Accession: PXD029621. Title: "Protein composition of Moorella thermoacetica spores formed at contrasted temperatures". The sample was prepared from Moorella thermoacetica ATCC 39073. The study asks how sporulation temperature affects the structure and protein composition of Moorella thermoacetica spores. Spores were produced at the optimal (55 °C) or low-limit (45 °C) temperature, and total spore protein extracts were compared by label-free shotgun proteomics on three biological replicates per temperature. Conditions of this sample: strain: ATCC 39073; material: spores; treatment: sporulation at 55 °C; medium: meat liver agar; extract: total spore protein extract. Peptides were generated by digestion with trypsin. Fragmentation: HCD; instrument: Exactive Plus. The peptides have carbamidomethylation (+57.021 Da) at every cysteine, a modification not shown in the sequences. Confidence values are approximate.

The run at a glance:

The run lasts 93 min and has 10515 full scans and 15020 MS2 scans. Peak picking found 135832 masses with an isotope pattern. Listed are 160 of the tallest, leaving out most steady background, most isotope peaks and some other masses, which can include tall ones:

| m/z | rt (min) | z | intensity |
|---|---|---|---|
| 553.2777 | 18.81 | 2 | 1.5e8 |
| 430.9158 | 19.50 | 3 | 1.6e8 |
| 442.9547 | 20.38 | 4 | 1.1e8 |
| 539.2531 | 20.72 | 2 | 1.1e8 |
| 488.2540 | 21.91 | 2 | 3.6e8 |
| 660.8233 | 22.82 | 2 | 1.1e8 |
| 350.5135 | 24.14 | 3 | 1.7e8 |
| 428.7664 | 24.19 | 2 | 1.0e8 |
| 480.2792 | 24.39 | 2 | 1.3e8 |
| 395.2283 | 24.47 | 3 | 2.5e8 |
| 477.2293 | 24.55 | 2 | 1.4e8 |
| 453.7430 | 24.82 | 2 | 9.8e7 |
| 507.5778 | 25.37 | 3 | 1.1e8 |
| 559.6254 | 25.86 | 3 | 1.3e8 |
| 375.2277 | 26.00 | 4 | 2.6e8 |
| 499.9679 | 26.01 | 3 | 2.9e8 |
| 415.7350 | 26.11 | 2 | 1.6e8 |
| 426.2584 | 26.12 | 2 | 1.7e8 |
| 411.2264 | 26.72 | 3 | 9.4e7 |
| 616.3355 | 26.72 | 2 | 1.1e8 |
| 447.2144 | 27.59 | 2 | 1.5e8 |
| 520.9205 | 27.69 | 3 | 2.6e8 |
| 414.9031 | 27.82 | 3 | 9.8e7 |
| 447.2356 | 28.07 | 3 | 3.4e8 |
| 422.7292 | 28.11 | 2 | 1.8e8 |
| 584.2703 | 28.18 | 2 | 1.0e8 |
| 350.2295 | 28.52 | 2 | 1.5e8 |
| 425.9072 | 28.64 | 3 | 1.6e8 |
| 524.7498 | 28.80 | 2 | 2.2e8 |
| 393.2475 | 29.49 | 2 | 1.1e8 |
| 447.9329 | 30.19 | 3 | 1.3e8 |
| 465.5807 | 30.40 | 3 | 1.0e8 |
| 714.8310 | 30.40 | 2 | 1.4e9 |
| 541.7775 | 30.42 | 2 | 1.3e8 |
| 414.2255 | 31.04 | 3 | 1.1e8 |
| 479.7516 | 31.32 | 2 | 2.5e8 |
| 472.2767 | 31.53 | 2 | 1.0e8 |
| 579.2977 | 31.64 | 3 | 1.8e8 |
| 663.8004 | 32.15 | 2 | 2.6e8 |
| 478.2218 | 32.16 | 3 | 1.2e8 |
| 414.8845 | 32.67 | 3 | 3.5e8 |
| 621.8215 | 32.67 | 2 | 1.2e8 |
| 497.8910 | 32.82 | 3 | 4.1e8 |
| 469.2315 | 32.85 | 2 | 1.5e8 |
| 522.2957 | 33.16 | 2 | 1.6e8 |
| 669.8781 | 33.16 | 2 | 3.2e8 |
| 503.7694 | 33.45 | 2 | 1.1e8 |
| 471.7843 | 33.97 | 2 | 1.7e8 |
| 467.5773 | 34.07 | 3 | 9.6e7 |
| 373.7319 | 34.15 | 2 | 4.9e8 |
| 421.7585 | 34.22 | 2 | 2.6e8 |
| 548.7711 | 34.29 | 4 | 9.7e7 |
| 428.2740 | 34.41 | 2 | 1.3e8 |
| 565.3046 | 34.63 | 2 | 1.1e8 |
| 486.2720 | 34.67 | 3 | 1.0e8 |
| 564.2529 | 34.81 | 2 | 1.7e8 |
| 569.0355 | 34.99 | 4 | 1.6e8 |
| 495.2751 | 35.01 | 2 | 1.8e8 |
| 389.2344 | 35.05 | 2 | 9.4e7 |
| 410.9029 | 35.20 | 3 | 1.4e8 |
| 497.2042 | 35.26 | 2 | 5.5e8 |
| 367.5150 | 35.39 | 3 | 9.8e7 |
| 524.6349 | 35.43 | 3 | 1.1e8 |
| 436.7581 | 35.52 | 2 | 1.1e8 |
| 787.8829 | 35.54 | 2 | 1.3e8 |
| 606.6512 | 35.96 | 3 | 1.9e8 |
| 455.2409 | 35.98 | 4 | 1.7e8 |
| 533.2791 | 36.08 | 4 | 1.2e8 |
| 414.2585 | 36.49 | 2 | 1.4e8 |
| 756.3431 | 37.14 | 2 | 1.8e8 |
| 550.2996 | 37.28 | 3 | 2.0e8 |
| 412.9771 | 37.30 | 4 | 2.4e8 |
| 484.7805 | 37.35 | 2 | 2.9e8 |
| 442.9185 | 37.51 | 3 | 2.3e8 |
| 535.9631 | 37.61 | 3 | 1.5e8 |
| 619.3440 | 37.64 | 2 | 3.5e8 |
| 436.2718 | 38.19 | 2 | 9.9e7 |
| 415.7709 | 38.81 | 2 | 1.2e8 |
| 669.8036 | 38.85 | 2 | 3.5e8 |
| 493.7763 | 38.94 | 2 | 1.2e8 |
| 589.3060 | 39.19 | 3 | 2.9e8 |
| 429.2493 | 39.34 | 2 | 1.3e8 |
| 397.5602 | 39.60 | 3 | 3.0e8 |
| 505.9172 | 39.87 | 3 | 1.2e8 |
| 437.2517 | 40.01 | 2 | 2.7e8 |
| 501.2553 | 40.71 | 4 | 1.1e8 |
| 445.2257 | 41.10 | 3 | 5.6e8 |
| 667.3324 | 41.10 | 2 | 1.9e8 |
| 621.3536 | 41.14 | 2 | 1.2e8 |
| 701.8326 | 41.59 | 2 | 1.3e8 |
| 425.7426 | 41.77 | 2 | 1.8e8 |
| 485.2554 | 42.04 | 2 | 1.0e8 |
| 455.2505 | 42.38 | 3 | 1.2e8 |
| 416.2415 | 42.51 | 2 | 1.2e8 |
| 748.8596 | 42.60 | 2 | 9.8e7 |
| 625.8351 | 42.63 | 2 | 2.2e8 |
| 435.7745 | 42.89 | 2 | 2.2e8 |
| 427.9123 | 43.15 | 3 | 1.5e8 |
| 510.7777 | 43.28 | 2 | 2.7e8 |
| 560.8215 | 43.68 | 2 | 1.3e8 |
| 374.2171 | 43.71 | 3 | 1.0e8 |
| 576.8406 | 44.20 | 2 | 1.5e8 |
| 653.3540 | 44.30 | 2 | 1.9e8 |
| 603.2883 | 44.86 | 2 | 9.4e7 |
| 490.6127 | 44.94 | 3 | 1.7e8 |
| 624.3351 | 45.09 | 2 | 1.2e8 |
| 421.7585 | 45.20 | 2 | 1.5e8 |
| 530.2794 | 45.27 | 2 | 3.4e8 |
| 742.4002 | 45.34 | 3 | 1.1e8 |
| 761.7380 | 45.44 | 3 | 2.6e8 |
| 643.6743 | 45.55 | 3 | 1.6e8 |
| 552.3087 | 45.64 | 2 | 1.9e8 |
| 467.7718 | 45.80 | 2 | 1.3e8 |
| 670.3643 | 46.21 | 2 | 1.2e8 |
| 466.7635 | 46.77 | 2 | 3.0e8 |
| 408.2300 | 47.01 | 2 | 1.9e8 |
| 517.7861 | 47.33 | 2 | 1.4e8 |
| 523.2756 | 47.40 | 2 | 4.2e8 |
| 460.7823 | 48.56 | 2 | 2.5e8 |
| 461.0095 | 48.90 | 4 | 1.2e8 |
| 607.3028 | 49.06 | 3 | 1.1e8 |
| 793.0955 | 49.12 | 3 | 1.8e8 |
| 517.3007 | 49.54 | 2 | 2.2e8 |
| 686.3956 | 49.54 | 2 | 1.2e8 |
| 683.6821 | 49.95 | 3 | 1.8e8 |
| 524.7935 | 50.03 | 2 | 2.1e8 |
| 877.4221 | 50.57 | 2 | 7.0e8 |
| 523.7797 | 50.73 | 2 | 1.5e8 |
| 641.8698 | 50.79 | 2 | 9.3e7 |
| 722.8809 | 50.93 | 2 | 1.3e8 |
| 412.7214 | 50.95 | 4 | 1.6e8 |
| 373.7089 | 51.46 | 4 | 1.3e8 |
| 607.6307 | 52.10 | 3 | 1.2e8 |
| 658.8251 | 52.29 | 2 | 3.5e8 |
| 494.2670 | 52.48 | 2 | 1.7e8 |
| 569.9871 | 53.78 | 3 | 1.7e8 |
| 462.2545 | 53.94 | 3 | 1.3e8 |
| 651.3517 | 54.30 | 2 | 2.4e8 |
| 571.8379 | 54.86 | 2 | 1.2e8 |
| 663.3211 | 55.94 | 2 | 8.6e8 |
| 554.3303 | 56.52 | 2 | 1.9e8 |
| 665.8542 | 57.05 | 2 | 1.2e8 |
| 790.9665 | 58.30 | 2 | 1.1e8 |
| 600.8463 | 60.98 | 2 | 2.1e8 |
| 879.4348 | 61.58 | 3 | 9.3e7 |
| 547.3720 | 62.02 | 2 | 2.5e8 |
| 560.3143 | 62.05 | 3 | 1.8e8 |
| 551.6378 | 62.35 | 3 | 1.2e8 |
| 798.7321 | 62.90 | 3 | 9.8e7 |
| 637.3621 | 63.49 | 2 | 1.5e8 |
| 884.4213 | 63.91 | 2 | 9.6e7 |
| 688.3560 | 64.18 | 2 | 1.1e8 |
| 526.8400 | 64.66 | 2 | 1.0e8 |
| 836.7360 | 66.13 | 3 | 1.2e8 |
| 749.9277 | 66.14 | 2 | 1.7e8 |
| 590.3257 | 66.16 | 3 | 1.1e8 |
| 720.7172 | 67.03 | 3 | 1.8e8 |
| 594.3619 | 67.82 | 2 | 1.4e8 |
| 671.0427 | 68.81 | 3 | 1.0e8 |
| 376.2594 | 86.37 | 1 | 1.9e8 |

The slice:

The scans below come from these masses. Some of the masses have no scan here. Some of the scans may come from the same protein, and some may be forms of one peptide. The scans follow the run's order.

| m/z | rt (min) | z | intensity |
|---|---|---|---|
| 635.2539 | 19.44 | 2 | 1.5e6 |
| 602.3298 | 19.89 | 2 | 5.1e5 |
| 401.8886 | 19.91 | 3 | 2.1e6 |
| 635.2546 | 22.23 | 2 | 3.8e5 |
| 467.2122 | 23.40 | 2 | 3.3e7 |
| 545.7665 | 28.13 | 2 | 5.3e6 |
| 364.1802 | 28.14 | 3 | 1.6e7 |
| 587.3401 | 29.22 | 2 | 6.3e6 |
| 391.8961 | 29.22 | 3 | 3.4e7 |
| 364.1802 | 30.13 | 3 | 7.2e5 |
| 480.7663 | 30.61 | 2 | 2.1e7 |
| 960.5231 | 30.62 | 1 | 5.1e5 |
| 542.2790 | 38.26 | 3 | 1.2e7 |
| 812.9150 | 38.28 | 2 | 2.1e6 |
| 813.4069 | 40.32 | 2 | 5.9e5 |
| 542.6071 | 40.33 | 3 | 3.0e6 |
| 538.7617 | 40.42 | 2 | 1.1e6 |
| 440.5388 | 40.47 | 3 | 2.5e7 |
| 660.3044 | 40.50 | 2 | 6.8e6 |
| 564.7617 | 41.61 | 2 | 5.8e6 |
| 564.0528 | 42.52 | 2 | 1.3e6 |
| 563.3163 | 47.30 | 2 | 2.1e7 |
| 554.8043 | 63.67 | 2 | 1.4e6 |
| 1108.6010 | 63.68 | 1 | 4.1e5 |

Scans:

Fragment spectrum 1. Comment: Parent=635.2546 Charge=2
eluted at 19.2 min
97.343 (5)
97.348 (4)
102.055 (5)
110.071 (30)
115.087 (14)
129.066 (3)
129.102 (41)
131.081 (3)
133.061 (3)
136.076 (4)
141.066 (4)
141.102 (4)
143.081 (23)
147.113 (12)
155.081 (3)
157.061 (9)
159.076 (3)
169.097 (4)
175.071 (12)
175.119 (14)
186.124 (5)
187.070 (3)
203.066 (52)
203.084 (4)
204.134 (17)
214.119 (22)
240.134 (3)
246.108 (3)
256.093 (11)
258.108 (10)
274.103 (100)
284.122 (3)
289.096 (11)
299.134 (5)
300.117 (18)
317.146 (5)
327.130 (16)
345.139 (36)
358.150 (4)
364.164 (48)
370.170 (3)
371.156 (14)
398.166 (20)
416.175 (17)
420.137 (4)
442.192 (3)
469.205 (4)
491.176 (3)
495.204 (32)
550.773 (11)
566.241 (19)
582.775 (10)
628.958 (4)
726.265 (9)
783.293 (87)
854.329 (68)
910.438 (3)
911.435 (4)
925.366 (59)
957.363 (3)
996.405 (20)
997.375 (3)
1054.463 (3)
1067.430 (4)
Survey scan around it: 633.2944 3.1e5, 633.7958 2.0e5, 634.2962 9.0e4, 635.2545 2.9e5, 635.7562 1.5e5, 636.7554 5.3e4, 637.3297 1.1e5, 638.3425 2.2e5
Top candidate: SDAAAAGCAMCGK
Assignment confidence: 99%
Explained peaks: 115.09 (internal-AA-CO) | 129.07 (internal-AG) | 129.10 (y1-H2O) | 143.08 (internal-AA) | 147.11 (y1) | 159.08 (internal-DA-CO) | 175.07 (a2) | 186.12 (y2-H2O) | 187.07 (internal-DA) | 203.07 (b2) | 203.08 (internal-AM) | 204.13 (y2) | 214.12 (internal-AAA) | 246.11 (a3) | 256.09 (b3-H2O) | 258.11 (internal-DAA) | 274.10 (b3) | 289.10 (internal-AGC) | 317.15 (a4) | 327.13 (b4-H2O) | 345.14 (b4) | 364.16 (y3) | 398.17 (b5-H2O) | 416.18 (b5) | 420.14 (internal-GCAM) | 469.21 (b6-H2O) | 495.20 (y4) | 566.24 (y5) | 726.27 (y6) | 783.29 (y7) | 854.33 (y8) | 925.37 (y9) | 996.41 (y10)

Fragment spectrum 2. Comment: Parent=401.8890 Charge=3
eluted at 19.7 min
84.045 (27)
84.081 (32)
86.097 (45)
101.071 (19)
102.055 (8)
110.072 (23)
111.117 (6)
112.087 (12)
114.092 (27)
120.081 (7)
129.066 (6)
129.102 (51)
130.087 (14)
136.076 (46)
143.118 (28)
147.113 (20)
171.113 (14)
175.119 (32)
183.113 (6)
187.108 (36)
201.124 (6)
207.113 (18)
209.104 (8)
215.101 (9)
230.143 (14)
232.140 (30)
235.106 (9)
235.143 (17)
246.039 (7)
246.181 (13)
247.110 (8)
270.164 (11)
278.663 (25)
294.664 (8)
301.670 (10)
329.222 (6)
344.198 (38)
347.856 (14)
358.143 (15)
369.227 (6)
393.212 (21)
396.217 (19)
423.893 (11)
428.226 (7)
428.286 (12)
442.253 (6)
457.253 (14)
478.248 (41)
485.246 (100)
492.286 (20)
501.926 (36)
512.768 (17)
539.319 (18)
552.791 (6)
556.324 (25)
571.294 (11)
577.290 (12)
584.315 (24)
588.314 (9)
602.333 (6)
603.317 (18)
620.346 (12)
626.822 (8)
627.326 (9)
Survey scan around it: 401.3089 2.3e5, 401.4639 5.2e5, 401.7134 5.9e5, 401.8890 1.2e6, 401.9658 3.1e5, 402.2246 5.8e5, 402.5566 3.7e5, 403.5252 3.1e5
Top candidate: AREAGVQVM[Oxidation]VK
Assignment confidence: 99%
Explained peaks: 84.05 (immonium E-H2O) | 84.08 (immonium K-NH3) | 101.07 (immonium Q) | 102.06 (immonium E) | 112.09 (immonium R-NH3) | 129.10 (y1-H2O) | 130.09 (y1-NH3) | 147.11 (y1) | 246.18 (y2) | 393.21 (y3) | 396.22 (precursor-NH3³⁺) | 428.23 (b4) | 428.29 (y4-CH4SO) | 457.25 (a5) | 485.25 (b5) | 492.29 (y4) | 556.32 (a6) | 584.32 (b6) | 602.33 (precursor²⁺) | 603.32 (y5-NH3) | 620.35 (y5)

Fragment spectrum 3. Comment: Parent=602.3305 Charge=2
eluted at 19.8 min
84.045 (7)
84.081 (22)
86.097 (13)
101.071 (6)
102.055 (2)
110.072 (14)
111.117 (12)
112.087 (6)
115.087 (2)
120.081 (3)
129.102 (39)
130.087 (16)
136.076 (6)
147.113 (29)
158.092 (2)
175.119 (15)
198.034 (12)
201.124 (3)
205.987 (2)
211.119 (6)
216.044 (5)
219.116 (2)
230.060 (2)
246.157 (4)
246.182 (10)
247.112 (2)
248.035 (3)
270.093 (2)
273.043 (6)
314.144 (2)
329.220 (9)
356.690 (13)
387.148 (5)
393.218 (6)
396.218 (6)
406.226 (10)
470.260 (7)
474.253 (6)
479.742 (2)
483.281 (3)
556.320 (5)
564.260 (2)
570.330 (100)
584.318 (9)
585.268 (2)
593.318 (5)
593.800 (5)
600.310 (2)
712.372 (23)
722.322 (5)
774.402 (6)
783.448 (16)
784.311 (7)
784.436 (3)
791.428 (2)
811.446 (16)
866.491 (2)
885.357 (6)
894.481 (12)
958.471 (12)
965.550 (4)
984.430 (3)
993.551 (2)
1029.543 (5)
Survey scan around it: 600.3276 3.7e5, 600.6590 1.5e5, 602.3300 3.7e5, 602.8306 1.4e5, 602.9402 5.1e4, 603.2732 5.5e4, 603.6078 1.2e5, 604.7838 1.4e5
The same neutral mass as scan 2, at another charge and at about the same time. Recurring here: that scan's b6, y1, y2 and y3.
Top candidate: AREAGVQVM[Oxidation]VK
Assignment confidence: 99%
Explained peaks: 84.05 (immonium E-H2O) | 84.08 (immonium K-NH3) | 101.07 (immonium Q) | 102.06 (immonium E) | 112.09 (immonium R-NH3) | 129.10 (y1-H2O) | 130.09 (y1-NH3) | 147.11 (y1) | 211.12 (b2-NH3) | 246.18 (y2) | 329.22 (y3-CH4SO) | 356.69 (b7²⁺) | 393.22 (y3) | 406.23 (b8²⁺) | 479.74 (b9²⁺) | 556.32 (a6) | 570.33 (precursor-CH4SO²⁺) | 584.32 (b6) | 593.32 (precursor-H2O²⁺) | 712.37 (b7) | 783.45 (a8) | 811.45 (b8) | 894.48 (b9-CH4SO) | 958.47 (b9) | 993.55 (b10-CH4SO)

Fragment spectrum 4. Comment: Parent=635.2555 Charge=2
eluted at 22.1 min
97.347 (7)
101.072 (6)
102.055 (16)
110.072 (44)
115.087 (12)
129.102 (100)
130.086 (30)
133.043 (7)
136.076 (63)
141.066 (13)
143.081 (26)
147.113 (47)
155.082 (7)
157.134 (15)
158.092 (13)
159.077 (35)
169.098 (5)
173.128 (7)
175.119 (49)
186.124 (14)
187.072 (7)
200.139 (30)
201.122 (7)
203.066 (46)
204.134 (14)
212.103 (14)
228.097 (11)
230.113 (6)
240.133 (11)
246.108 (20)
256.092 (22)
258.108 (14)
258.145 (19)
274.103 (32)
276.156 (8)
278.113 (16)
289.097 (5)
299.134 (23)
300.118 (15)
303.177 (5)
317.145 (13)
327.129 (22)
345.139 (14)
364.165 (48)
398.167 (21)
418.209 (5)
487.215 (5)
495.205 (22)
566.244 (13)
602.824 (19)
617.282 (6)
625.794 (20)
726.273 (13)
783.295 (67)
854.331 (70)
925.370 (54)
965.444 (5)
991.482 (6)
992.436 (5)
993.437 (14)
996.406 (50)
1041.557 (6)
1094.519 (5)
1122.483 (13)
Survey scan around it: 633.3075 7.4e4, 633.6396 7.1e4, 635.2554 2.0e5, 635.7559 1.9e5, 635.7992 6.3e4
Same precursor as scan 1, but 3 min later. Recurring here: that scan's y3, y4, y5, y6, y7, y8, y9 and y10.
Top candidate: SDAAAAGCAMCGK
Assignment confidence: 99%
Explained peaks: 115.09 (internal-AA-CO) | 129.10 (y1-H2O) | 130.09 (y1-NH3) | 133.04 (immonium C(cam)) | 143.08 (internal-AA) | 147.11 (y1) | 159.08 (internal-DA-CO) | 186.12 (y2-H2O) | 187.07 (internal-DA) | 203.07 (b2) | 204.13 (y2) | 246.11 (a3) | 256.09 (b3-H2O) | 258.11 (internal-DAA) | 274.10 (b3) | 289.10 (internal-AGC) | 317.15 (a4) | 327.13 (b4-H2O) | 345.14 (b4) | 364.17 (y3) | 398.17 (b5-H2O) | 487.22 (b6) | 495.21 (y4) | 566.24 (y5) | 726.27 (y6) | 783.30 (y7) | 854.33 (y8) | 925.37 (y9) | 996.41 (y10)

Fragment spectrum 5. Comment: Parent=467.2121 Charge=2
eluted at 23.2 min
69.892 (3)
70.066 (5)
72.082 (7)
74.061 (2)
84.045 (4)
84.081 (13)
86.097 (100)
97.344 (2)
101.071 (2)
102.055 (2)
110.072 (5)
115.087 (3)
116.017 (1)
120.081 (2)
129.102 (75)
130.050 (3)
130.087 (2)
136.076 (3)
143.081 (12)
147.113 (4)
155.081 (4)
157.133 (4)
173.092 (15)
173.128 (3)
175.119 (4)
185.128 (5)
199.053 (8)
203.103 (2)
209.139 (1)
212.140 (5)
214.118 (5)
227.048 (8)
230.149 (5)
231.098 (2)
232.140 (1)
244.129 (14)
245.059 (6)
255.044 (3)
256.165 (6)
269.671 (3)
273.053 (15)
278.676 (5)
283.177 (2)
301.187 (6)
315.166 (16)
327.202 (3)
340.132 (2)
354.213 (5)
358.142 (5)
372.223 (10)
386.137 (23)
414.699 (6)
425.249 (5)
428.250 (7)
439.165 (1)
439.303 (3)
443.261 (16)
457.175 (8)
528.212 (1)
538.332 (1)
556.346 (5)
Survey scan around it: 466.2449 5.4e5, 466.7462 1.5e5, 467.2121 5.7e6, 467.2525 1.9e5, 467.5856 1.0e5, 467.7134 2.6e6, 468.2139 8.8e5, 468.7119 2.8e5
Top candidate: no peptide assigned

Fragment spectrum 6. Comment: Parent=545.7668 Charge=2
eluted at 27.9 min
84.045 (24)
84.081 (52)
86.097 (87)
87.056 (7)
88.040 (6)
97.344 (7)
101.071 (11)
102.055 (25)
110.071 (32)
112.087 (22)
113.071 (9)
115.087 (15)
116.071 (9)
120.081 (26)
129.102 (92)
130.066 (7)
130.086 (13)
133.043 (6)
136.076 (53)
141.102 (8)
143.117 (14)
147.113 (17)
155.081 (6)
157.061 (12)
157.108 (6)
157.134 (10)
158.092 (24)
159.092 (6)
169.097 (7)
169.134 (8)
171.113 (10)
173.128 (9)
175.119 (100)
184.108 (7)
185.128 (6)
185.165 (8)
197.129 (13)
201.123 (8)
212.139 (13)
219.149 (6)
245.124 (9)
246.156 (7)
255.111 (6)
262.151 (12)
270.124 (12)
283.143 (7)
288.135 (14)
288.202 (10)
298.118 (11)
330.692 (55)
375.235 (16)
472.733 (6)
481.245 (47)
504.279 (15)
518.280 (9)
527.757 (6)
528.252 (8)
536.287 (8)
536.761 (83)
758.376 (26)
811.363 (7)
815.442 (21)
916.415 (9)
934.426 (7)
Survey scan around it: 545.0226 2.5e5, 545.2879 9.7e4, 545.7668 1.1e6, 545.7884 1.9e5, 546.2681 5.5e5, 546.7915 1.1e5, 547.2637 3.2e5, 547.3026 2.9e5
Top candidate: EWDRELSR
Assignment confidence: 99%
Explained peaks: 84.05 (immonium E-H2O) | 86.10 (immonium L/I) | 88.04 (immonium D) | 102.06 (a1) | 112.09 (immonium R-NH3) | 157.11 (y1-H2O) | 158.09 (y1-NH3) | 159.09 (immonium W) | 173.13 (internal-LS-CO) | 175.12 (y1) | 201.12 (internal-LS) | 245.12 (y2-NH3) | 262.15 (y2) | 288.14 (a2) | 298.12 (b2-H2O) | 330.69 (y5²⁺) | 375.24 (y3) | 472.73 (y7-NH3²⁺) | 481.25 (y7²⁺) | 504.28 (y4) | 536.76 (precursor-H2O²⁺) | 758.38 (y6-NH3) | 916.42 (b7)

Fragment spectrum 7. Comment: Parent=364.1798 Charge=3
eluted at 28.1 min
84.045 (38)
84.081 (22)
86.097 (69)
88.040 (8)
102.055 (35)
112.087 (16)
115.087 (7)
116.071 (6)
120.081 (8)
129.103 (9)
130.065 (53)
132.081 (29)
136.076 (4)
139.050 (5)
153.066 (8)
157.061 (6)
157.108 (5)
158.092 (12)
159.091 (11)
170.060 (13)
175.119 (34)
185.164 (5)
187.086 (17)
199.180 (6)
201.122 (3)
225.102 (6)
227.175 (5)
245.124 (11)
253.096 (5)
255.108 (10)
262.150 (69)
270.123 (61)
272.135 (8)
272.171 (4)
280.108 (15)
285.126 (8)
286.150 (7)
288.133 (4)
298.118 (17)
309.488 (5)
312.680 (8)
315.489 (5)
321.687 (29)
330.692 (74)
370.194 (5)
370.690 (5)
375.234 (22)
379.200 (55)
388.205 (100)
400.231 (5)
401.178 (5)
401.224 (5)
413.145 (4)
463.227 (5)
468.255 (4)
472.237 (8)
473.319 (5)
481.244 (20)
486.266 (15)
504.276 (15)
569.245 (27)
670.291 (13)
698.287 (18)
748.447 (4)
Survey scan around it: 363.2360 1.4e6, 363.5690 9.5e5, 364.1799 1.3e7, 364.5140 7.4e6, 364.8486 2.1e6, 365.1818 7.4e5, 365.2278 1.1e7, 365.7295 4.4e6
Same neutral mass as scan 6, in a different charge state and at about the same time. Shared peaks include that scan's y1, y2, y3, y4, y5²⁺ and y7²⁺.
Top candidate: EWDRELSR
Assignment confidence: 99%
Explained peaks: 84.05 (immonium E-H2O) | 86.10 (immonium L/I) | 88.04 (immonium D) | 102.06 (a1) | 112.09 (immonium R-NH3) | 157.11 (y1-H2O) | 158.09 (y1-NH3) | 159.09 (immonium W) | 175.12 (y1) | 201.12 (internal-LS) | 245.12 (y2-NH3) | 262.15 (y2) | 272.14 (internal-DR) | 285.13 (b4-H2O²⁺) | 286.15 (internal-RE) | 288.13 (a2) | 298.12 (b2-H2O) | 321.69 (y5-H2O²⁺) | 330.69 (y5²⁺) | 375.23 (y3) | 379.20 (y6-H2O²⁺) | 388.21 (y6²⁺) | 401.18 (internal-DRE) | 413.15 (b3-H2O) | 472.24 (y7-H2O²⁺) | 481.24 (y7²⁺) | 486.27 (y4-H2O) | 504.28 (y4) | 569.25 (b4-H2O) | 698.29 (b5-H2O)

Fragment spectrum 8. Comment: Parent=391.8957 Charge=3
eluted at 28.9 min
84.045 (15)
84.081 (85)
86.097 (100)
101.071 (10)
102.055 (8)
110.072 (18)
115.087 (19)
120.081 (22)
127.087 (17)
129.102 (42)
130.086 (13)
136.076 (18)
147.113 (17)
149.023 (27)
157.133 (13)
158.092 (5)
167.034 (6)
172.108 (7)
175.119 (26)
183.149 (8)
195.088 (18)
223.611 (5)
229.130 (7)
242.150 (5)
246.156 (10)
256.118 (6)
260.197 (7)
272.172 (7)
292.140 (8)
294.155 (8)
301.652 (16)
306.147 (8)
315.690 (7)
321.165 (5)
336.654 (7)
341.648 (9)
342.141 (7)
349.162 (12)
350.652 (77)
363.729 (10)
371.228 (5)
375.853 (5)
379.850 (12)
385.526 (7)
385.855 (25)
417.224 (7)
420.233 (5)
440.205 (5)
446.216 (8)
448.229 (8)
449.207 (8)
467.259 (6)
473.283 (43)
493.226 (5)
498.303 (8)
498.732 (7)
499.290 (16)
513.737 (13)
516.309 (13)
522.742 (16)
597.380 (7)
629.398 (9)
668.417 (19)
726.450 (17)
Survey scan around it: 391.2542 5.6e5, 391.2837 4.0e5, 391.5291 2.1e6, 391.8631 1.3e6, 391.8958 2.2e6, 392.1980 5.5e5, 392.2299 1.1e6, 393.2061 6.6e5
Top candidate: GPGHVPLQQLK
Assignment confidence: 99%
Explained peaks: 84.05 (immonium Q-NH3) | 84.08 (immonium K-NH3) | 86.10 (immonium L/I) | 101.07 (immonium Q) | 110.07 (immonium H) | 127.09 (a2) | 129.10 (y1-H2O) | 130.09 (y1-NH3) | 147.11 (y1) | 260.20 (y2) | 292.14 (internal-PGH) | 294.16 (internal-GHV) | 321.17 (a4) | 349.16 (b4) | 363.73 (y6²⁺) | 371.23 (y3-NH3) | 420.23 (a5) | 448.23 (b5) | 467.26 (internal-PLQQ) | 473.28 (y8-NH3²⁺) | 498.30 (y4-H2O) | 499.29 (y4-NH3) | 516.31 (y4) | 629.40 (y5) | 726.45 (y6)

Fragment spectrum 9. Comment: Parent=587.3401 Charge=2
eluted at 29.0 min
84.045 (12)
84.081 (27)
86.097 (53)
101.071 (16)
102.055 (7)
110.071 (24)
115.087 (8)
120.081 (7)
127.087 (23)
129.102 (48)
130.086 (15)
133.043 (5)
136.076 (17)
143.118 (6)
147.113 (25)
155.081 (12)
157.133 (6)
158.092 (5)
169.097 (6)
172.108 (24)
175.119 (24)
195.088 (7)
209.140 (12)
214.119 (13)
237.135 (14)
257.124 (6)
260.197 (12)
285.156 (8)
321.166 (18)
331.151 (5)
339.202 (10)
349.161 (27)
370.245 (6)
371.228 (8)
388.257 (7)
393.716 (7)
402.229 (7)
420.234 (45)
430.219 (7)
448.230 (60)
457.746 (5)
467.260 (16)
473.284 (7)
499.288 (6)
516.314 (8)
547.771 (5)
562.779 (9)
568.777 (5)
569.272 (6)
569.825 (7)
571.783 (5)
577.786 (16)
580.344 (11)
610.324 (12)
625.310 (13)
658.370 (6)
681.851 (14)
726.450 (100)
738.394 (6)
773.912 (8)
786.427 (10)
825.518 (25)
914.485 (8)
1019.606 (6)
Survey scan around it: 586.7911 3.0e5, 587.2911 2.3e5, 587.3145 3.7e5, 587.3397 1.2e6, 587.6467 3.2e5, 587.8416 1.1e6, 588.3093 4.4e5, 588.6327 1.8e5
Same neutral mass as scan 8, at another charge and at about the same time. The peaks in common include that scan's b4, b5, y1, y2, y4 and y6.
Top candidate: GPGHVPLQQLK
Assignment confidence: 99%
Explained peaks: 84.05 (immonium Q-NH3) | 84.08 (immonium K-NH3) | 86.10 (immonium L/I) | 101.07 (immonium Q) | 110.07 (immonium H) | 127.09 (a2) | 129.10 (y1-H2O) | 130.09 (y1-NH3) | 147.11 (y1) | 155.08 (b2) | 195.09 (internal-GH) | 209.14 (internal-HV-CO) | 237.14 (internal-HV) | 257.12 (internal-QQ) | 260.20 (y2) | 321.17 (a4) | 331.15 (b4-H2O) | 339.20 (internal-PLQ) | 349.16 (b4) | 370.25 (y3-H2O) | 371.23 (y3-NH3) | 388.26 (y3) | 393.72 (b8²⁺) | 420.23 (a5) | 430.22 (b5-H2O) | 448.23 (b5) | 457.75 (b9²⁺) | 467.26 (internal-PLQQ) | 473.28 (y8-NH3²⁺) | 499.29 (y4-NH3) | 516.31 (y4) | 580.34 (internal-PLQQL) | 658.37 (b7) | 726.45 (y6) | 786.43 (b8) | 825.52 (y7) | 914.49 (b9) | 1019.61 (y9)

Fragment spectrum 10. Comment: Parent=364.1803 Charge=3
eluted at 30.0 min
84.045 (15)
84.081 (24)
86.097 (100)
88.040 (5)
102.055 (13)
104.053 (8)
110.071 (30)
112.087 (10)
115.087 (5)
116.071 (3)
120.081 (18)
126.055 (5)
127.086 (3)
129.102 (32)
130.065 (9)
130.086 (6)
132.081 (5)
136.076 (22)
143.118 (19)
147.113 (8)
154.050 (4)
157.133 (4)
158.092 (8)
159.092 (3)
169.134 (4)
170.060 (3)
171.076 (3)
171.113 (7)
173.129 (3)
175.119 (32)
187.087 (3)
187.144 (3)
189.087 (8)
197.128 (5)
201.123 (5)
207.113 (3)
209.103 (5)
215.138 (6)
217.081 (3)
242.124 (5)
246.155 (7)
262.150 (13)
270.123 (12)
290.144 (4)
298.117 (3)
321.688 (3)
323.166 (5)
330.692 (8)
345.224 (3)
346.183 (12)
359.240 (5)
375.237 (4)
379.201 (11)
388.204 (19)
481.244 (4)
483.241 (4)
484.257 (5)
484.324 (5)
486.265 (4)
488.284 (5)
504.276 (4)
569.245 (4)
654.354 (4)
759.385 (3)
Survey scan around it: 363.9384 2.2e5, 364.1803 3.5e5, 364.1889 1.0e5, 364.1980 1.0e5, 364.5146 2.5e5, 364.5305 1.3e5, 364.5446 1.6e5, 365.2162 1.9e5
The same neutral mass as scan 6, at another charge, but 2 min later. Recurring here: scan 6's y1, y2, y3, y4, y5²⁺ and y7²⁺.
Top candidate: EWDRELSR
Assignment confidence: 99%
Explained peaks: 84.05 (immonium E-H2O) | 86.10 (immonium L/I) | 88.04 (immonium D) | 102.06 (a1) | 112.09 (immonium R-NH3) | 158.09 (y1-NH3) | 159.09 (immonium W) | 175.12 (y1) | 262.15 (y2) | 298.12 (b2-H2O) | 321.69 (y5-H2O²⁺) | 330.69 (y5²⁺) | 375.24 (y3) | 379.20 (y6-H2O²⁺) | 388.20 (y6²⁺) | 481.24 (y7²⁺) | 486.27 (y4-H2O) | 504.28 (y4) | 569.25 (b4-H2O)

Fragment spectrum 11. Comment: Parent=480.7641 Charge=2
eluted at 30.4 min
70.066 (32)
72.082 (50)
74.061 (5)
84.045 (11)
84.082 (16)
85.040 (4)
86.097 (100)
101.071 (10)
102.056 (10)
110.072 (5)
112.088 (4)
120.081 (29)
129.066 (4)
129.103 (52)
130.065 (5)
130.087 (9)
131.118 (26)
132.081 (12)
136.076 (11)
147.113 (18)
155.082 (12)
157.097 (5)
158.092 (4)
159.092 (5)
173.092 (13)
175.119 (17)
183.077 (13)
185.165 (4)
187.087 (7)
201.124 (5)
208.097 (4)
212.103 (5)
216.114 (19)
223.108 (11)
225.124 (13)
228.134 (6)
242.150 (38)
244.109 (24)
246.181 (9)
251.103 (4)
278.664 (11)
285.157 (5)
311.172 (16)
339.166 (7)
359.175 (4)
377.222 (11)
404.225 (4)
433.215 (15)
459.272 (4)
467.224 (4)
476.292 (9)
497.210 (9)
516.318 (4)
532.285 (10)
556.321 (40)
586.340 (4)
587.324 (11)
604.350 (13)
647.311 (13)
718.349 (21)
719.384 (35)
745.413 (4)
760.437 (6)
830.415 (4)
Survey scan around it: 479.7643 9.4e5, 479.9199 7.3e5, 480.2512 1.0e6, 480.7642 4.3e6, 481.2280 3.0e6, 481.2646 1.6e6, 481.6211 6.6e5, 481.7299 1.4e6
Against scan 2, the neutral mass is about 243.13 Da lighter. Shared peaks include that scan's y1 and y2. Shifted by that mass: scan 2's y5 to 377.22 (y3 here).
Top candidate: EAGVQVMVK
Assignment confidence: 99%
Explained peaks: 72.08 (immonium V) | 84.05 (immonium E-H2O) | 84.08 (immonium K-NH3) | 101.07 (immonium Q) | 102.06 (a1) | 129.10 (y1-H2O) | 130.09 (y1-NH3) | 147.11 (y1) | 173.09 (a2) | 183.08 (b2-H2O) | 228.13 (internal-AGV) | 246.18 (y2) | 285.16 (internal-GVQ) | 339.17 (b4-H2O) | 359.18 (internal-QVM) | 377.22 (y3) | 467.22 (b5-H2O) | 476.29 (y4) | 587.32 (y5-NH3) | 604.35 (y5) | 760.44 (y7)
Another precursor seems to contribute: GWADVSGGGR (2+), giving 175.12 (y1) | 244.11 (b2) | 433.22 (y5) | 532.29 (y6) | 647.31 (y7) | 718.35 (y8)

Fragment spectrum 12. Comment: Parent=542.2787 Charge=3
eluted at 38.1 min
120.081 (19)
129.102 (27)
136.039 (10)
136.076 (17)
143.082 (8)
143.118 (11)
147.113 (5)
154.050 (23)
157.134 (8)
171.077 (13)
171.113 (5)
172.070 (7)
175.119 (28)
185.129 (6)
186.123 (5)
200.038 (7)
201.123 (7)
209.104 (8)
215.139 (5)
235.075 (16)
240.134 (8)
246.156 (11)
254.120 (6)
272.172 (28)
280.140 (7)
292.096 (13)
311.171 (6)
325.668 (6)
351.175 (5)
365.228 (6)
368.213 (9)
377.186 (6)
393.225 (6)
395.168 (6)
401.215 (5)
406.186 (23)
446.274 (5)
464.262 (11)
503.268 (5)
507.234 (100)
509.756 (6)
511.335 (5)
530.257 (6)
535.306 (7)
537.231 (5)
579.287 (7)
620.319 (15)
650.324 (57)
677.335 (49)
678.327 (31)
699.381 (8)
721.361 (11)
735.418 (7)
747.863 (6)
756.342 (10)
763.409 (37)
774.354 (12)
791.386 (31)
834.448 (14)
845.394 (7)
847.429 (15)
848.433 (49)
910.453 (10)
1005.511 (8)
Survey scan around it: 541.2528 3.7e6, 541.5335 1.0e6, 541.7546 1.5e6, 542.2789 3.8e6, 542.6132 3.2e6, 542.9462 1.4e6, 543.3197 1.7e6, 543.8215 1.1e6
Top candidate: IAAHAADLANGLTCAR
Assignment confidence: 99%
Explained peaks: 143.08 (internal-AA) | 143.12 (internal-GL-CO) | 157.13 (a2) | 171.11 (internal-GL) | 172.07 (internal-NG) | 175.12 (y1) | 185.13 (b2) | 209.10 (internal-AH) | 215.14 (internal-LT) | 246.16 (y2) | 254.12 (y4²⁺) | 280.14 (internal-AAH) | 325.67 (b7²⁺) | 351.18 (internal-AAHA) | 365.23 (a4) | 393.23 (b4) | 395.17 (internal-HAAD) | 406.19 (y3) | 464.26 (b5) | 507.23 (y4) | 620.32 (y5) | 650.32 (b7) | 677.34 (y6) | 735.42 (a8) | 747.86 (y15-NH3²⁺) | 763.41 (b8) | 774.35 (y7-NH3) | 791.39 (y7) | 834.45 (b9) | 845.39 (y8-NH3) | 1005.51 (b11)
Another precursor seems to contribute: SM[Oxidation]GLFEEPR (2+), giving 235.08 (b2) | 272.17 (y2) | 292.10 (b3) | 401.22 (y3) | 530.26 (y4) | 847.43 (y7)

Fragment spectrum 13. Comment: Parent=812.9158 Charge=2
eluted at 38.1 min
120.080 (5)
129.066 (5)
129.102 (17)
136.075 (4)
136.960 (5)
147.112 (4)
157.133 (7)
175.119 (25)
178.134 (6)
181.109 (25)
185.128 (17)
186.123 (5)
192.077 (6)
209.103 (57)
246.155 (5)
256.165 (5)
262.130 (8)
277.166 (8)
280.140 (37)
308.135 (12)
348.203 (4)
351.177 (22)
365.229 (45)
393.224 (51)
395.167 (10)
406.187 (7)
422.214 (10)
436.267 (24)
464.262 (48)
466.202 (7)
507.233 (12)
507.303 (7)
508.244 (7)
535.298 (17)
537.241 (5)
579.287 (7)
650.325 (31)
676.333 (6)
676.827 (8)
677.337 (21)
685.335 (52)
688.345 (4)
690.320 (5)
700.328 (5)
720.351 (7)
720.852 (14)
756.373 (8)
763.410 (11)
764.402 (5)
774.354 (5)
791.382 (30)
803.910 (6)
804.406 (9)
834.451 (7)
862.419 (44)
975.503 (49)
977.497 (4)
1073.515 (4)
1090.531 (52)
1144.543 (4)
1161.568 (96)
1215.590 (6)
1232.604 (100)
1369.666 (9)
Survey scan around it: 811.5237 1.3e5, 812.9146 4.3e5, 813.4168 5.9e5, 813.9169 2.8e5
The same neutral mass as scan 12, in a different charge state and at about the same time. Shared peaks include that scan's b8, b9, y1, y2, y3, y4, y6 and y7.
Top candidate: IAAHAADLANGLTCAR
Assignment confidence: 99%
Explained peaks: 157.13 (a2) | 175.12 (y1) | 181.11 (internal-AH-CO) | 185.13 (b2) | 209.10 (internal-AH) | 246.16 (y2) | 256.17 (b3) | 280.14 (internal-AAH) | 351.18 (internal-AAHA) | 365.23 (a4) | 393.22 (b4) | 395.17 (internal-HAAD) | 406.19 (y3) | 436.27 (a5) | 464.26 (b5) | 507.23 (y4) | 507.30 (a6) | 535.30 (b6) | 650.33 (b7) | 676.33 (y13-H2O²⁺) | 676.83 (y13-NH3²⁺) | 677.34 (y6) | 685.34 (y13²⁺) | 720.85 (y14²⁺) | 756.37 (y15²⁺) | 763.41 (b8) | 774.35 (y7-NH3) | 791.38 (y7) | 803.91 (precursor-H2O²⁺) | 804.41 (precursor-NH3²⁺) | 834.45 (b9) | 862.42 (y8) | 975.50 (y9) | 1090.53 (y10) | 1144.54 (y11-NH3) | 1161.57 (y11) | 1232.60 (y12) | 1369.67 (y13)

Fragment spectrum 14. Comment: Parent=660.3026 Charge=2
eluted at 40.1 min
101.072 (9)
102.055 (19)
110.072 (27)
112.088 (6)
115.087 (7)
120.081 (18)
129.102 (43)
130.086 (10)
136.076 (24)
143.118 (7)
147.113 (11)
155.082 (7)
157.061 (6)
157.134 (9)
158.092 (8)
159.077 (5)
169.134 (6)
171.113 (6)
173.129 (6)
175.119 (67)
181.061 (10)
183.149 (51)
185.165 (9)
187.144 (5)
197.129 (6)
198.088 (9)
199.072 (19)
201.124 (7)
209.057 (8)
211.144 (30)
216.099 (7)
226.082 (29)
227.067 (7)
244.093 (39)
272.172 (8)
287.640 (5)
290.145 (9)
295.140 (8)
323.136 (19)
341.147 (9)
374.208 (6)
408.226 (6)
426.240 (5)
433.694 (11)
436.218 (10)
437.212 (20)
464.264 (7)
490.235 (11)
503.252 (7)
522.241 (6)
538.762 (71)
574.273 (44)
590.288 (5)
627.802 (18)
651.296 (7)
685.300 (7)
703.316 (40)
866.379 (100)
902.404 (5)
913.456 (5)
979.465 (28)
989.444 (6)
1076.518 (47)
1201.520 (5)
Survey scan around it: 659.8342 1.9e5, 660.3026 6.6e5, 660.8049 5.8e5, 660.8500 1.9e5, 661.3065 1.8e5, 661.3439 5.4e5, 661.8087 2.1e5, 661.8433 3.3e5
Top candidate: ENPLYEHFDR
Assignment confidence: 99%
Explained peaks: 102.06 (a1) | 110.07 (immonium H) | 112.09 (immonium R-NH3) | 120.08 (immonium F) | 136.08 (immonium Y) | 158.09 (y1-NH3) | 175.12 (y1) | 183.15 (internal-PL-CO) | 211.14 (internal-PL) | 216.10 (a2) | 226.08 (b2-H2O) | 227.07 (b2-NH3) | 244.09 (b2) | 290.15 (y2) | 323.14 (b3-H2O) | 341.15 (b3) | 374.21 (internal-PLY) | 433.69 (y6²⁺) | 436.22 (b4-H2O) | 437.21 (y3) | 490.24 (y7²⁺) | 503.25 (internal-PLYE) | 538.76 (y8²⁺) | 574.27 (y4) | 651.30 (precursor-H2O²⁺) | 685.30 (y5-H2O) | 703.32 (y5) | 866.38 (y6) | 979.47 (y7) | 1076.52 (y8)

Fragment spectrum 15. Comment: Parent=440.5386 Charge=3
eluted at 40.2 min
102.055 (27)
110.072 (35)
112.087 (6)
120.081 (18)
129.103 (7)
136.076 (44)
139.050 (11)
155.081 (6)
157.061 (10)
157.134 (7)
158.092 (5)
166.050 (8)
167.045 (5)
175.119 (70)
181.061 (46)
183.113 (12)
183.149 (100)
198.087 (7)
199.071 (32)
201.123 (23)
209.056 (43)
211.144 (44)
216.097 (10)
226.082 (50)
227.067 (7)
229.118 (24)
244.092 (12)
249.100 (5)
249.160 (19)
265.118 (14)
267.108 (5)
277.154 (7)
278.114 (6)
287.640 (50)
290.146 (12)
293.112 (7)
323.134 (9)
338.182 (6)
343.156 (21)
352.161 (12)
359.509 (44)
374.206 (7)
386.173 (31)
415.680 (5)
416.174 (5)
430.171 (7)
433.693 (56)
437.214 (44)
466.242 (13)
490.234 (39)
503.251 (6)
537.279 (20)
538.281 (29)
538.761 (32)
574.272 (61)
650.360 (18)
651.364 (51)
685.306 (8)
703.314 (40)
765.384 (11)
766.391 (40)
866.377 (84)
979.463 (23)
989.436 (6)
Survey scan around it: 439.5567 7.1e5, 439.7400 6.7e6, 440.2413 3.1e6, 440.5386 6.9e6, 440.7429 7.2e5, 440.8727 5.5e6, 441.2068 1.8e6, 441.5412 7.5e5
Same neutral mass as scan 14, at another charge and at about the same time. Shared peaks include scan 14's y3, y4, y5, y6, y6²⁺, y7, y7²⁺ and y8²⁺.
Top candidate: ENPLYEHFDR
Assignment confidence: 99%
Explained peaks: 102.06 (a1) | 110.07 (immonium H) | 112.09 (immonium R-NH3) | 120.08 (immonium F) | 136.08 (immonium Y) | 158.09 (y1-NH3) | 175.12 (y1) | 183.15 (internal-PL-CO) | 211.14 (internal-PL) | 216.10 (a2) | 226.08 (b2-H2O) | 227.07 (b2-NH3) | 244.09 (b2) | 249.10 (internal-EH-H2O) | 249.16 (internal-LY-CO) | 265.12 (internal-YE-CO) | 267.11 (internal-EH) | 277.15 (internal-LY) | 287.64 (y4²⁺) | 290.15 (y2) | 293.11 (internal-YE) | 323.13 (b3-H2O) | 343.16 (y5-H2O²⁺) | 352.16 (y5²⁺) | 359.51 (y8³⁺) | 374.21 (internal-PLY) | 430.17 (internal-YEH) | 433.69 (y6²⁺) | 437.21 (y3) | 490.23 (y7²⁺) | 503.25 (internal-PLYE) | 538.76 (y8²⁺) | 574.27 (y4) | 685.31 (y5-H2O) | 703.31 (y5) | 866.38 (y6) | 979.46 (y7)

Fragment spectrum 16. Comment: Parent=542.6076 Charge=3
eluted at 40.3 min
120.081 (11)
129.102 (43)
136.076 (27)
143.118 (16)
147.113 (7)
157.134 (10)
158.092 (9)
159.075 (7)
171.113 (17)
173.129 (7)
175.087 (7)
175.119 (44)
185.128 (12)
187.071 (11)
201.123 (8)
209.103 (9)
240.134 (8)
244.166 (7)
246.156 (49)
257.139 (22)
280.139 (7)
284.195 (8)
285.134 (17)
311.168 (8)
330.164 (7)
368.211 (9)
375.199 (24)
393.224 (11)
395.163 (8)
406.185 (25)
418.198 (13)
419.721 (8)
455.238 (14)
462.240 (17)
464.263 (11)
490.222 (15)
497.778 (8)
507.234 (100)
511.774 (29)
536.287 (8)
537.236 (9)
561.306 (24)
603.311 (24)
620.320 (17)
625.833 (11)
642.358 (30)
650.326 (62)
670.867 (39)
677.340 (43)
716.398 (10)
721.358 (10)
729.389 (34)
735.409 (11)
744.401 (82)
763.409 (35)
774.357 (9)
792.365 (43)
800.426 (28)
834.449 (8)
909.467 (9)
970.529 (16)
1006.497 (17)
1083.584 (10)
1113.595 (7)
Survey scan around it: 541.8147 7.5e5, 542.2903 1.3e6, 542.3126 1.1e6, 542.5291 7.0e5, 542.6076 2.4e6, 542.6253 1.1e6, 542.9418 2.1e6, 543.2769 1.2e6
Relative to scan 13, the neutral mass is about 0.98 Da heavier. The peaks in common include scan 13's b7, b8, b9, y1, y2, y3, y4 and y6. Moved by the same mass: that scan's y7 to 792.37.
Top candidate: IAAHAADLAN[Deamidated]GLTCAR
Assignment confidence: 99%
Explained peaks: 143.12 (internal-GL-CO) | 157.13 (a2) | 158.09 (y1-NH3) | 159.08 (internal-AD-CO) | 171.11 (internal-GL) | 175.12 (y1) | 185.13 (b2) | 187.07 (internal-AD) | 209.10 (internal-AH) | 246.16 (y2) | 280.14 (internal-AAH) | 330.16 (y6-H2O²⁺) | 393.22 (b4) | 406.19 (y3) | 464.26 (b5) | 507.23 (y4) | 620.32 (y5) | 650.33 (b7) | 677.34 (y6) | 763.41 (b8) | 774.36 (y7-H2O) | 792.37 (y7) | 834.45 (b9) | 1006.50 (b11)

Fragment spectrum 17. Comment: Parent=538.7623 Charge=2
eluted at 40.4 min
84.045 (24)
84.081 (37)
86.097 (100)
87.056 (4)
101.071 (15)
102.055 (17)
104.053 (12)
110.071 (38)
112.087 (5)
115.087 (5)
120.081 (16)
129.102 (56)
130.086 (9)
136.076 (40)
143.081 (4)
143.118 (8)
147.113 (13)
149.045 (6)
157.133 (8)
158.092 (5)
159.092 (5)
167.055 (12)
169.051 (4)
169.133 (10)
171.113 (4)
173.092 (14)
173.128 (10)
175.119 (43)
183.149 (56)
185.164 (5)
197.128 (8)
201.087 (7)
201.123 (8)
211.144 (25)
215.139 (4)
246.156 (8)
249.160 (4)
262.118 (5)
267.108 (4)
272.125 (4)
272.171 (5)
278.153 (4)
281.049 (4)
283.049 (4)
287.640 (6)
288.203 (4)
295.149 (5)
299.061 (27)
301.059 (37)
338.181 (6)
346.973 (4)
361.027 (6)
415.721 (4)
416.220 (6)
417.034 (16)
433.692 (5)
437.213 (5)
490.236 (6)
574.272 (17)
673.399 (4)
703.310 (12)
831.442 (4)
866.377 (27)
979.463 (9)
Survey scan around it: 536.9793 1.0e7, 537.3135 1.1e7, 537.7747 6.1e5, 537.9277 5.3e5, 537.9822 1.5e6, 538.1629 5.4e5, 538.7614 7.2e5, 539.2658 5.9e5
Against scan 14, the neutral mass is about 243.08 Da lighter. Shared peaks include that scan's y1, y3, y4, y5, y6, y6²⁺, y7 and y7²⁺.
Top candidate: PLYEHFDR
Assignment confidence: 99%
Explained peaks: 84.05 (immonium E-H2O) | 86.10 (immonium L/I) | 102.06 (immonium E) | 110.07 (immonium H) | 112.09 (immonium R-NH3) | 120.08 (immonium F) | 136.08 (immonium Y) | 158.09 (y1-NH3) | 175.12 (y1) | 183.15 (a2) | 211.14 (b2) | 267.11 (internal-EH) | 287.64 (y4²⁺) | 433.69 (y6²⁺) | 437.21 (y3) | 490.24 (y7²⁺) | 574.27 (y4) | 703.31 (y5) | 866.38 (y6) | 979.46 (y7)

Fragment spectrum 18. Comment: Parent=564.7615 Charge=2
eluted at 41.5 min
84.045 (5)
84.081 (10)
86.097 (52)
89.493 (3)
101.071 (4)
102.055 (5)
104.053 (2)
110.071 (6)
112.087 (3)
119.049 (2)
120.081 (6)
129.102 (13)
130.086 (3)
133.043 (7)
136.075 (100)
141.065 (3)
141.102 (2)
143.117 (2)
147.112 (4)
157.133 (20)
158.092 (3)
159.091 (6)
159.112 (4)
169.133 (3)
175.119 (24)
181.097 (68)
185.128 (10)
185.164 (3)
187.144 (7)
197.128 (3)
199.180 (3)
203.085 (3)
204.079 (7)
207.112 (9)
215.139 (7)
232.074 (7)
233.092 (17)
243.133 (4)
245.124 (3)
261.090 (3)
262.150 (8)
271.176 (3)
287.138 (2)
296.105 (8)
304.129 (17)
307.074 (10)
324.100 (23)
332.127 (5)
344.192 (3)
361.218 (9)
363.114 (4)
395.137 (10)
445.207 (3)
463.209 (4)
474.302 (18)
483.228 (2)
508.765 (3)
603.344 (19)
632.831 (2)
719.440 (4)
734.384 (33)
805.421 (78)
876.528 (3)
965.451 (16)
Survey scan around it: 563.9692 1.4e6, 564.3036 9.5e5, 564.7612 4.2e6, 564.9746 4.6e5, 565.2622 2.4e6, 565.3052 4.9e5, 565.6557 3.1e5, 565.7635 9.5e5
Top candidate: YCAMEIVSR
Assignment confidence: 99%
Explained peaks: 84.05 (immonium E-H2O) | 86.10 (immonium L/I) | 102.06 (immonium E) | 104.05 (immonium M) | 112.09 (immonium R-NH3) | 133.04 (immonium C(cam)) | 136.08 (immonium Y) | 158.09 (y1-NH3) | 175.12 (y1) | 203.09 (internal-AM) | 204.08 (internal-CA-CO) | 215.14 (internal-EI-CO) | 232.07 (internal-CA) | 243.13 (internal-EI) | 245.12 (y2-NH3) | 261.09 (internal-ME) | 262.15 (y2) | 296.11 (a2) | 324.10 (b2) | 332.13 (internal-AME) | 344.19 (y3-NH3) | 361.22 (y3) | 363.11 (internal-CAM) | 395.14 (b3) | 445.21 (internal-AMEI) | 474.30 (y4) | 483.23 (y8²⁺) | 603.34 (y5) | 734.38 (y6) | 805.42 (y7) | 965.45 (y8)

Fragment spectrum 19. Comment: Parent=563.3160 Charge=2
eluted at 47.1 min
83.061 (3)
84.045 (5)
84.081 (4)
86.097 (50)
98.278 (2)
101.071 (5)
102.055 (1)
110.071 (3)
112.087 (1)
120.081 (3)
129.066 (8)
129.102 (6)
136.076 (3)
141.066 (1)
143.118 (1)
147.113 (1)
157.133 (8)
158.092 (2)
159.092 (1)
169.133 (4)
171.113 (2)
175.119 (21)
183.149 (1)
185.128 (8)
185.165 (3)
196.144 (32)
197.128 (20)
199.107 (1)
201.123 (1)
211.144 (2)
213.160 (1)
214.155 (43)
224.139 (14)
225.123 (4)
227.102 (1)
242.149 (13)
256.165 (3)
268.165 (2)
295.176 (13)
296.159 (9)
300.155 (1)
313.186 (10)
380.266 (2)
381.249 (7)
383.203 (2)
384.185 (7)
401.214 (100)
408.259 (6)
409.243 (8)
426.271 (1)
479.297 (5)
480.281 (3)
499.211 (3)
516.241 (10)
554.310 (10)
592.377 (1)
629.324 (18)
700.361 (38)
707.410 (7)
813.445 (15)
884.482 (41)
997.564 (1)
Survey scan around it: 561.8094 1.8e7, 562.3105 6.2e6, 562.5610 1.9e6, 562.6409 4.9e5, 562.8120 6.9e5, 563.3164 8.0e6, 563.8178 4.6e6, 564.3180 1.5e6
Top candidate: QIALAIDPER
Assignment confidence: 99%
Explained peaks: 84.05 (immonium E-H2O) | 86.10 (immonium L/I) | 101.07 (a1) | 102.06 (immonium E) | 112.09 (immonium R-NH3) | 157.13 (internal-IA-CO) | 158.09 (y1-NH3) | 175.12 (y1) | 185.13 (internal-IA) | 199.11 (internal-PE-CO) | 214.16 (a2) | 224.14 (b2-H2O) | 225.12 (b2-NH3) | 227.10 (internal-PE) | 242.15 (b2) | 256.17 (internal-ALA) | 295.18 (b3-H2O) | 296.16 (b3-NH3) | 300.16 (internal-AID) | 313.19 (b3) | 383.20 (y3-H2O) | 384.19 (y3-NH3) | 401.21 (y3) | 408.26 (b4-H2O) | 409.24 (b4-NH3) | 426.27 (b4) | 479.30 (b5-H2O) | 480.28 (b5-NH3) | 499.21 (y4-NH3) | 516.24 (y4) | 554.31 (precursor-H2O²⁺) | 592.38 (b6-H2O) | 629.32 (y5) | 700.36 (y6) | 707.41 (b7-H2O) | 813.45 (y7) | 884.48 (y8) | 997.56 (y9)

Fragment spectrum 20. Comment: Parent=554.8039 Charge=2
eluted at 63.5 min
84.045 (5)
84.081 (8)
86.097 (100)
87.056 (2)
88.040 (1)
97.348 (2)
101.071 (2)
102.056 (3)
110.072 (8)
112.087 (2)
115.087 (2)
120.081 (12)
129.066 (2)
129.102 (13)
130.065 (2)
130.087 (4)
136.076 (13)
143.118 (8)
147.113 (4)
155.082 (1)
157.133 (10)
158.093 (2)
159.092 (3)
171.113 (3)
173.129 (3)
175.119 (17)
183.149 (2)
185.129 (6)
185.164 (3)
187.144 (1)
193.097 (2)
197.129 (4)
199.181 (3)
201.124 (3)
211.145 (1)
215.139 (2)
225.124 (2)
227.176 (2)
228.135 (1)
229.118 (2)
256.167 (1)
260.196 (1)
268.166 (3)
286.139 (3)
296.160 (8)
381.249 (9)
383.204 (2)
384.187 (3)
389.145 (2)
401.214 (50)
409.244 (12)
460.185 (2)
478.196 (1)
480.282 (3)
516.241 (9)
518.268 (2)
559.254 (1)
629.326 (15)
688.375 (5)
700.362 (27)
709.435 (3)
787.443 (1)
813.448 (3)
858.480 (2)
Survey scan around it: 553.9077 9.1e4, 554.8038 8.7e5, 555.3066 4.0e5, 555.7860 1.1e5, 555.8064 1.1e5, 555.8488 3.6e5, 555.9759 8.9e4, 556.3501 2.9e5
Against scan 19, the neutral mass is about 17.02 Da lighter. Shared peaks include that scan's y1, y3, y4, y5, y6 and y7. Moved by the same mass: scan 19's b2 to 225.12, b3 to 296.16, b4 to 409.24.
Top candidate: [Gln->pyro-Glu]-QIALAIDPER
Assignment confidence: 99%
Explained peaks: 84.05 (a1) | 86.10 (immonium L/I) | 88.04 (immonium D) | 101.07 (immonium Q) | 102.06 (immonium E) | 112.09 (immonium R-NH3) | 157.13 (internal-IA-CO) | 158.09 (y1-NH3) | 175.12 (y1) | 185.13 (internal-IA) | 197.13 (a2) | 201.12 (internal-ID-CO) | 225.12 (b2) | 229.12 (internal-ID) | 256.17 (internal-ALA) | 268.17 (a3) | 296.16 (b3) | 381.25 (a4) | 383.20 (y3-H2O) | 384.19 (y3-NH3) | 401.21 (y3) | 409.24 (b4) | 480.28 (b5) | 516.24 (y4) | 629.33 (y5) | 700.36 (y6) | 813.45 (y7)

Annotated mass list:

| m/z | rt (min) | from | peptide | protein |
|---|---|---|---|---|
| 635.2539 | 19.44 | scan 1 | SDAAAAGCAMCGK | bzaA |
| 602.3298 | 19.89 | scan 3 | AREAGVQVM[Oxidation]VK | bzaA |
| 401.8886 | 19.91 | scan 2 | AREAGVQVM[Oxidation]VK | bzaA |
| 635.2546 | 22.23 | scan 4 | SDAAAAGCAMCGK | bzaA |
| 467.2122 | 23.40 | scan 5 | unlabelled | - |
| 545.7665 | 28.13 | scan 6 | EWDRELSR | bzaA |
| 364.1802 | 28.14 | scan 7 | EWDRELSR | bzaA |
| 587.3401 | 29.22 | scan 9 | GPGHVPLQQLK | bzaA |
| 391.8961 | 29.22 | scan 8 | GPGHVPLQQLK | bzaA |
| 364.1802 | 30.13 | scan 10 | EWDRELSR | bzaA |
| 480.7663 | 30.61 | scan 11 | EAGVQVMVK | bzaA |
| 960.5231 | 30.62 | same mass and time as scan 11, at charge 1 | EAGVQVMVK | bzaA |
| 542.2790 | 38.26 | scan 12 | IAAHAADLANGLTCAR | bzaA |
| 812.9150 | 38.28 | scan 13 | IAAHAADLANGLTCAR | bzaA |
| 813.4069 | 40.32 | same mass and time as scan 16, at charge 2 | IAAHAADLAN[Deamidated]GLTCAR | bzaA |
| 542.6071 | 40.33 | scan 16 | IAAHAADLAN[Deamidated]GLTCAR | bzaA |
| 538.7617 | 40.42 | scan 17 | PLYEHFDR | bzaA |
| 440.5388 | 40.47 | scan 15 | ENPLYEHFDR | bzaA |
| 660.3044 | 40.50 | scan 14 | ENPLYEHFDR | bzaA |
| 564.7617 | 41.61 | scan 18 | YCAMEIVSR | bzaA |
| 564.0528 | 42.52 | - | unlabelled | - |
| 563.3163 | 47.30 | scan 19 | QIALAIDPER | bzaA |
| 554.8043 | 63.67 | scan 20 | [Gln->pyro-Glu]-QIALAIDPER | bzaA |
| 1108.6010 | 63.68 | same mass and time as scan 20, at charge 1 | [Gln->pyro-Glu]-QIALAIDPER | bzaA |

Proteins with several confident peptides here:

- Scans 1, 2, 3, 4, 6, 7, 8, 9, 10, 11, 12, 13, 14, 15, 16, 17, 18, 19 and 20: 10 peptides of 5-hydroxybenzimidazole synthase BzaA (bzaA, Q2RHR4). These scans cover residues 201-210, 255-276, 351-374, 384-393 and 402-423 of its 432 residues.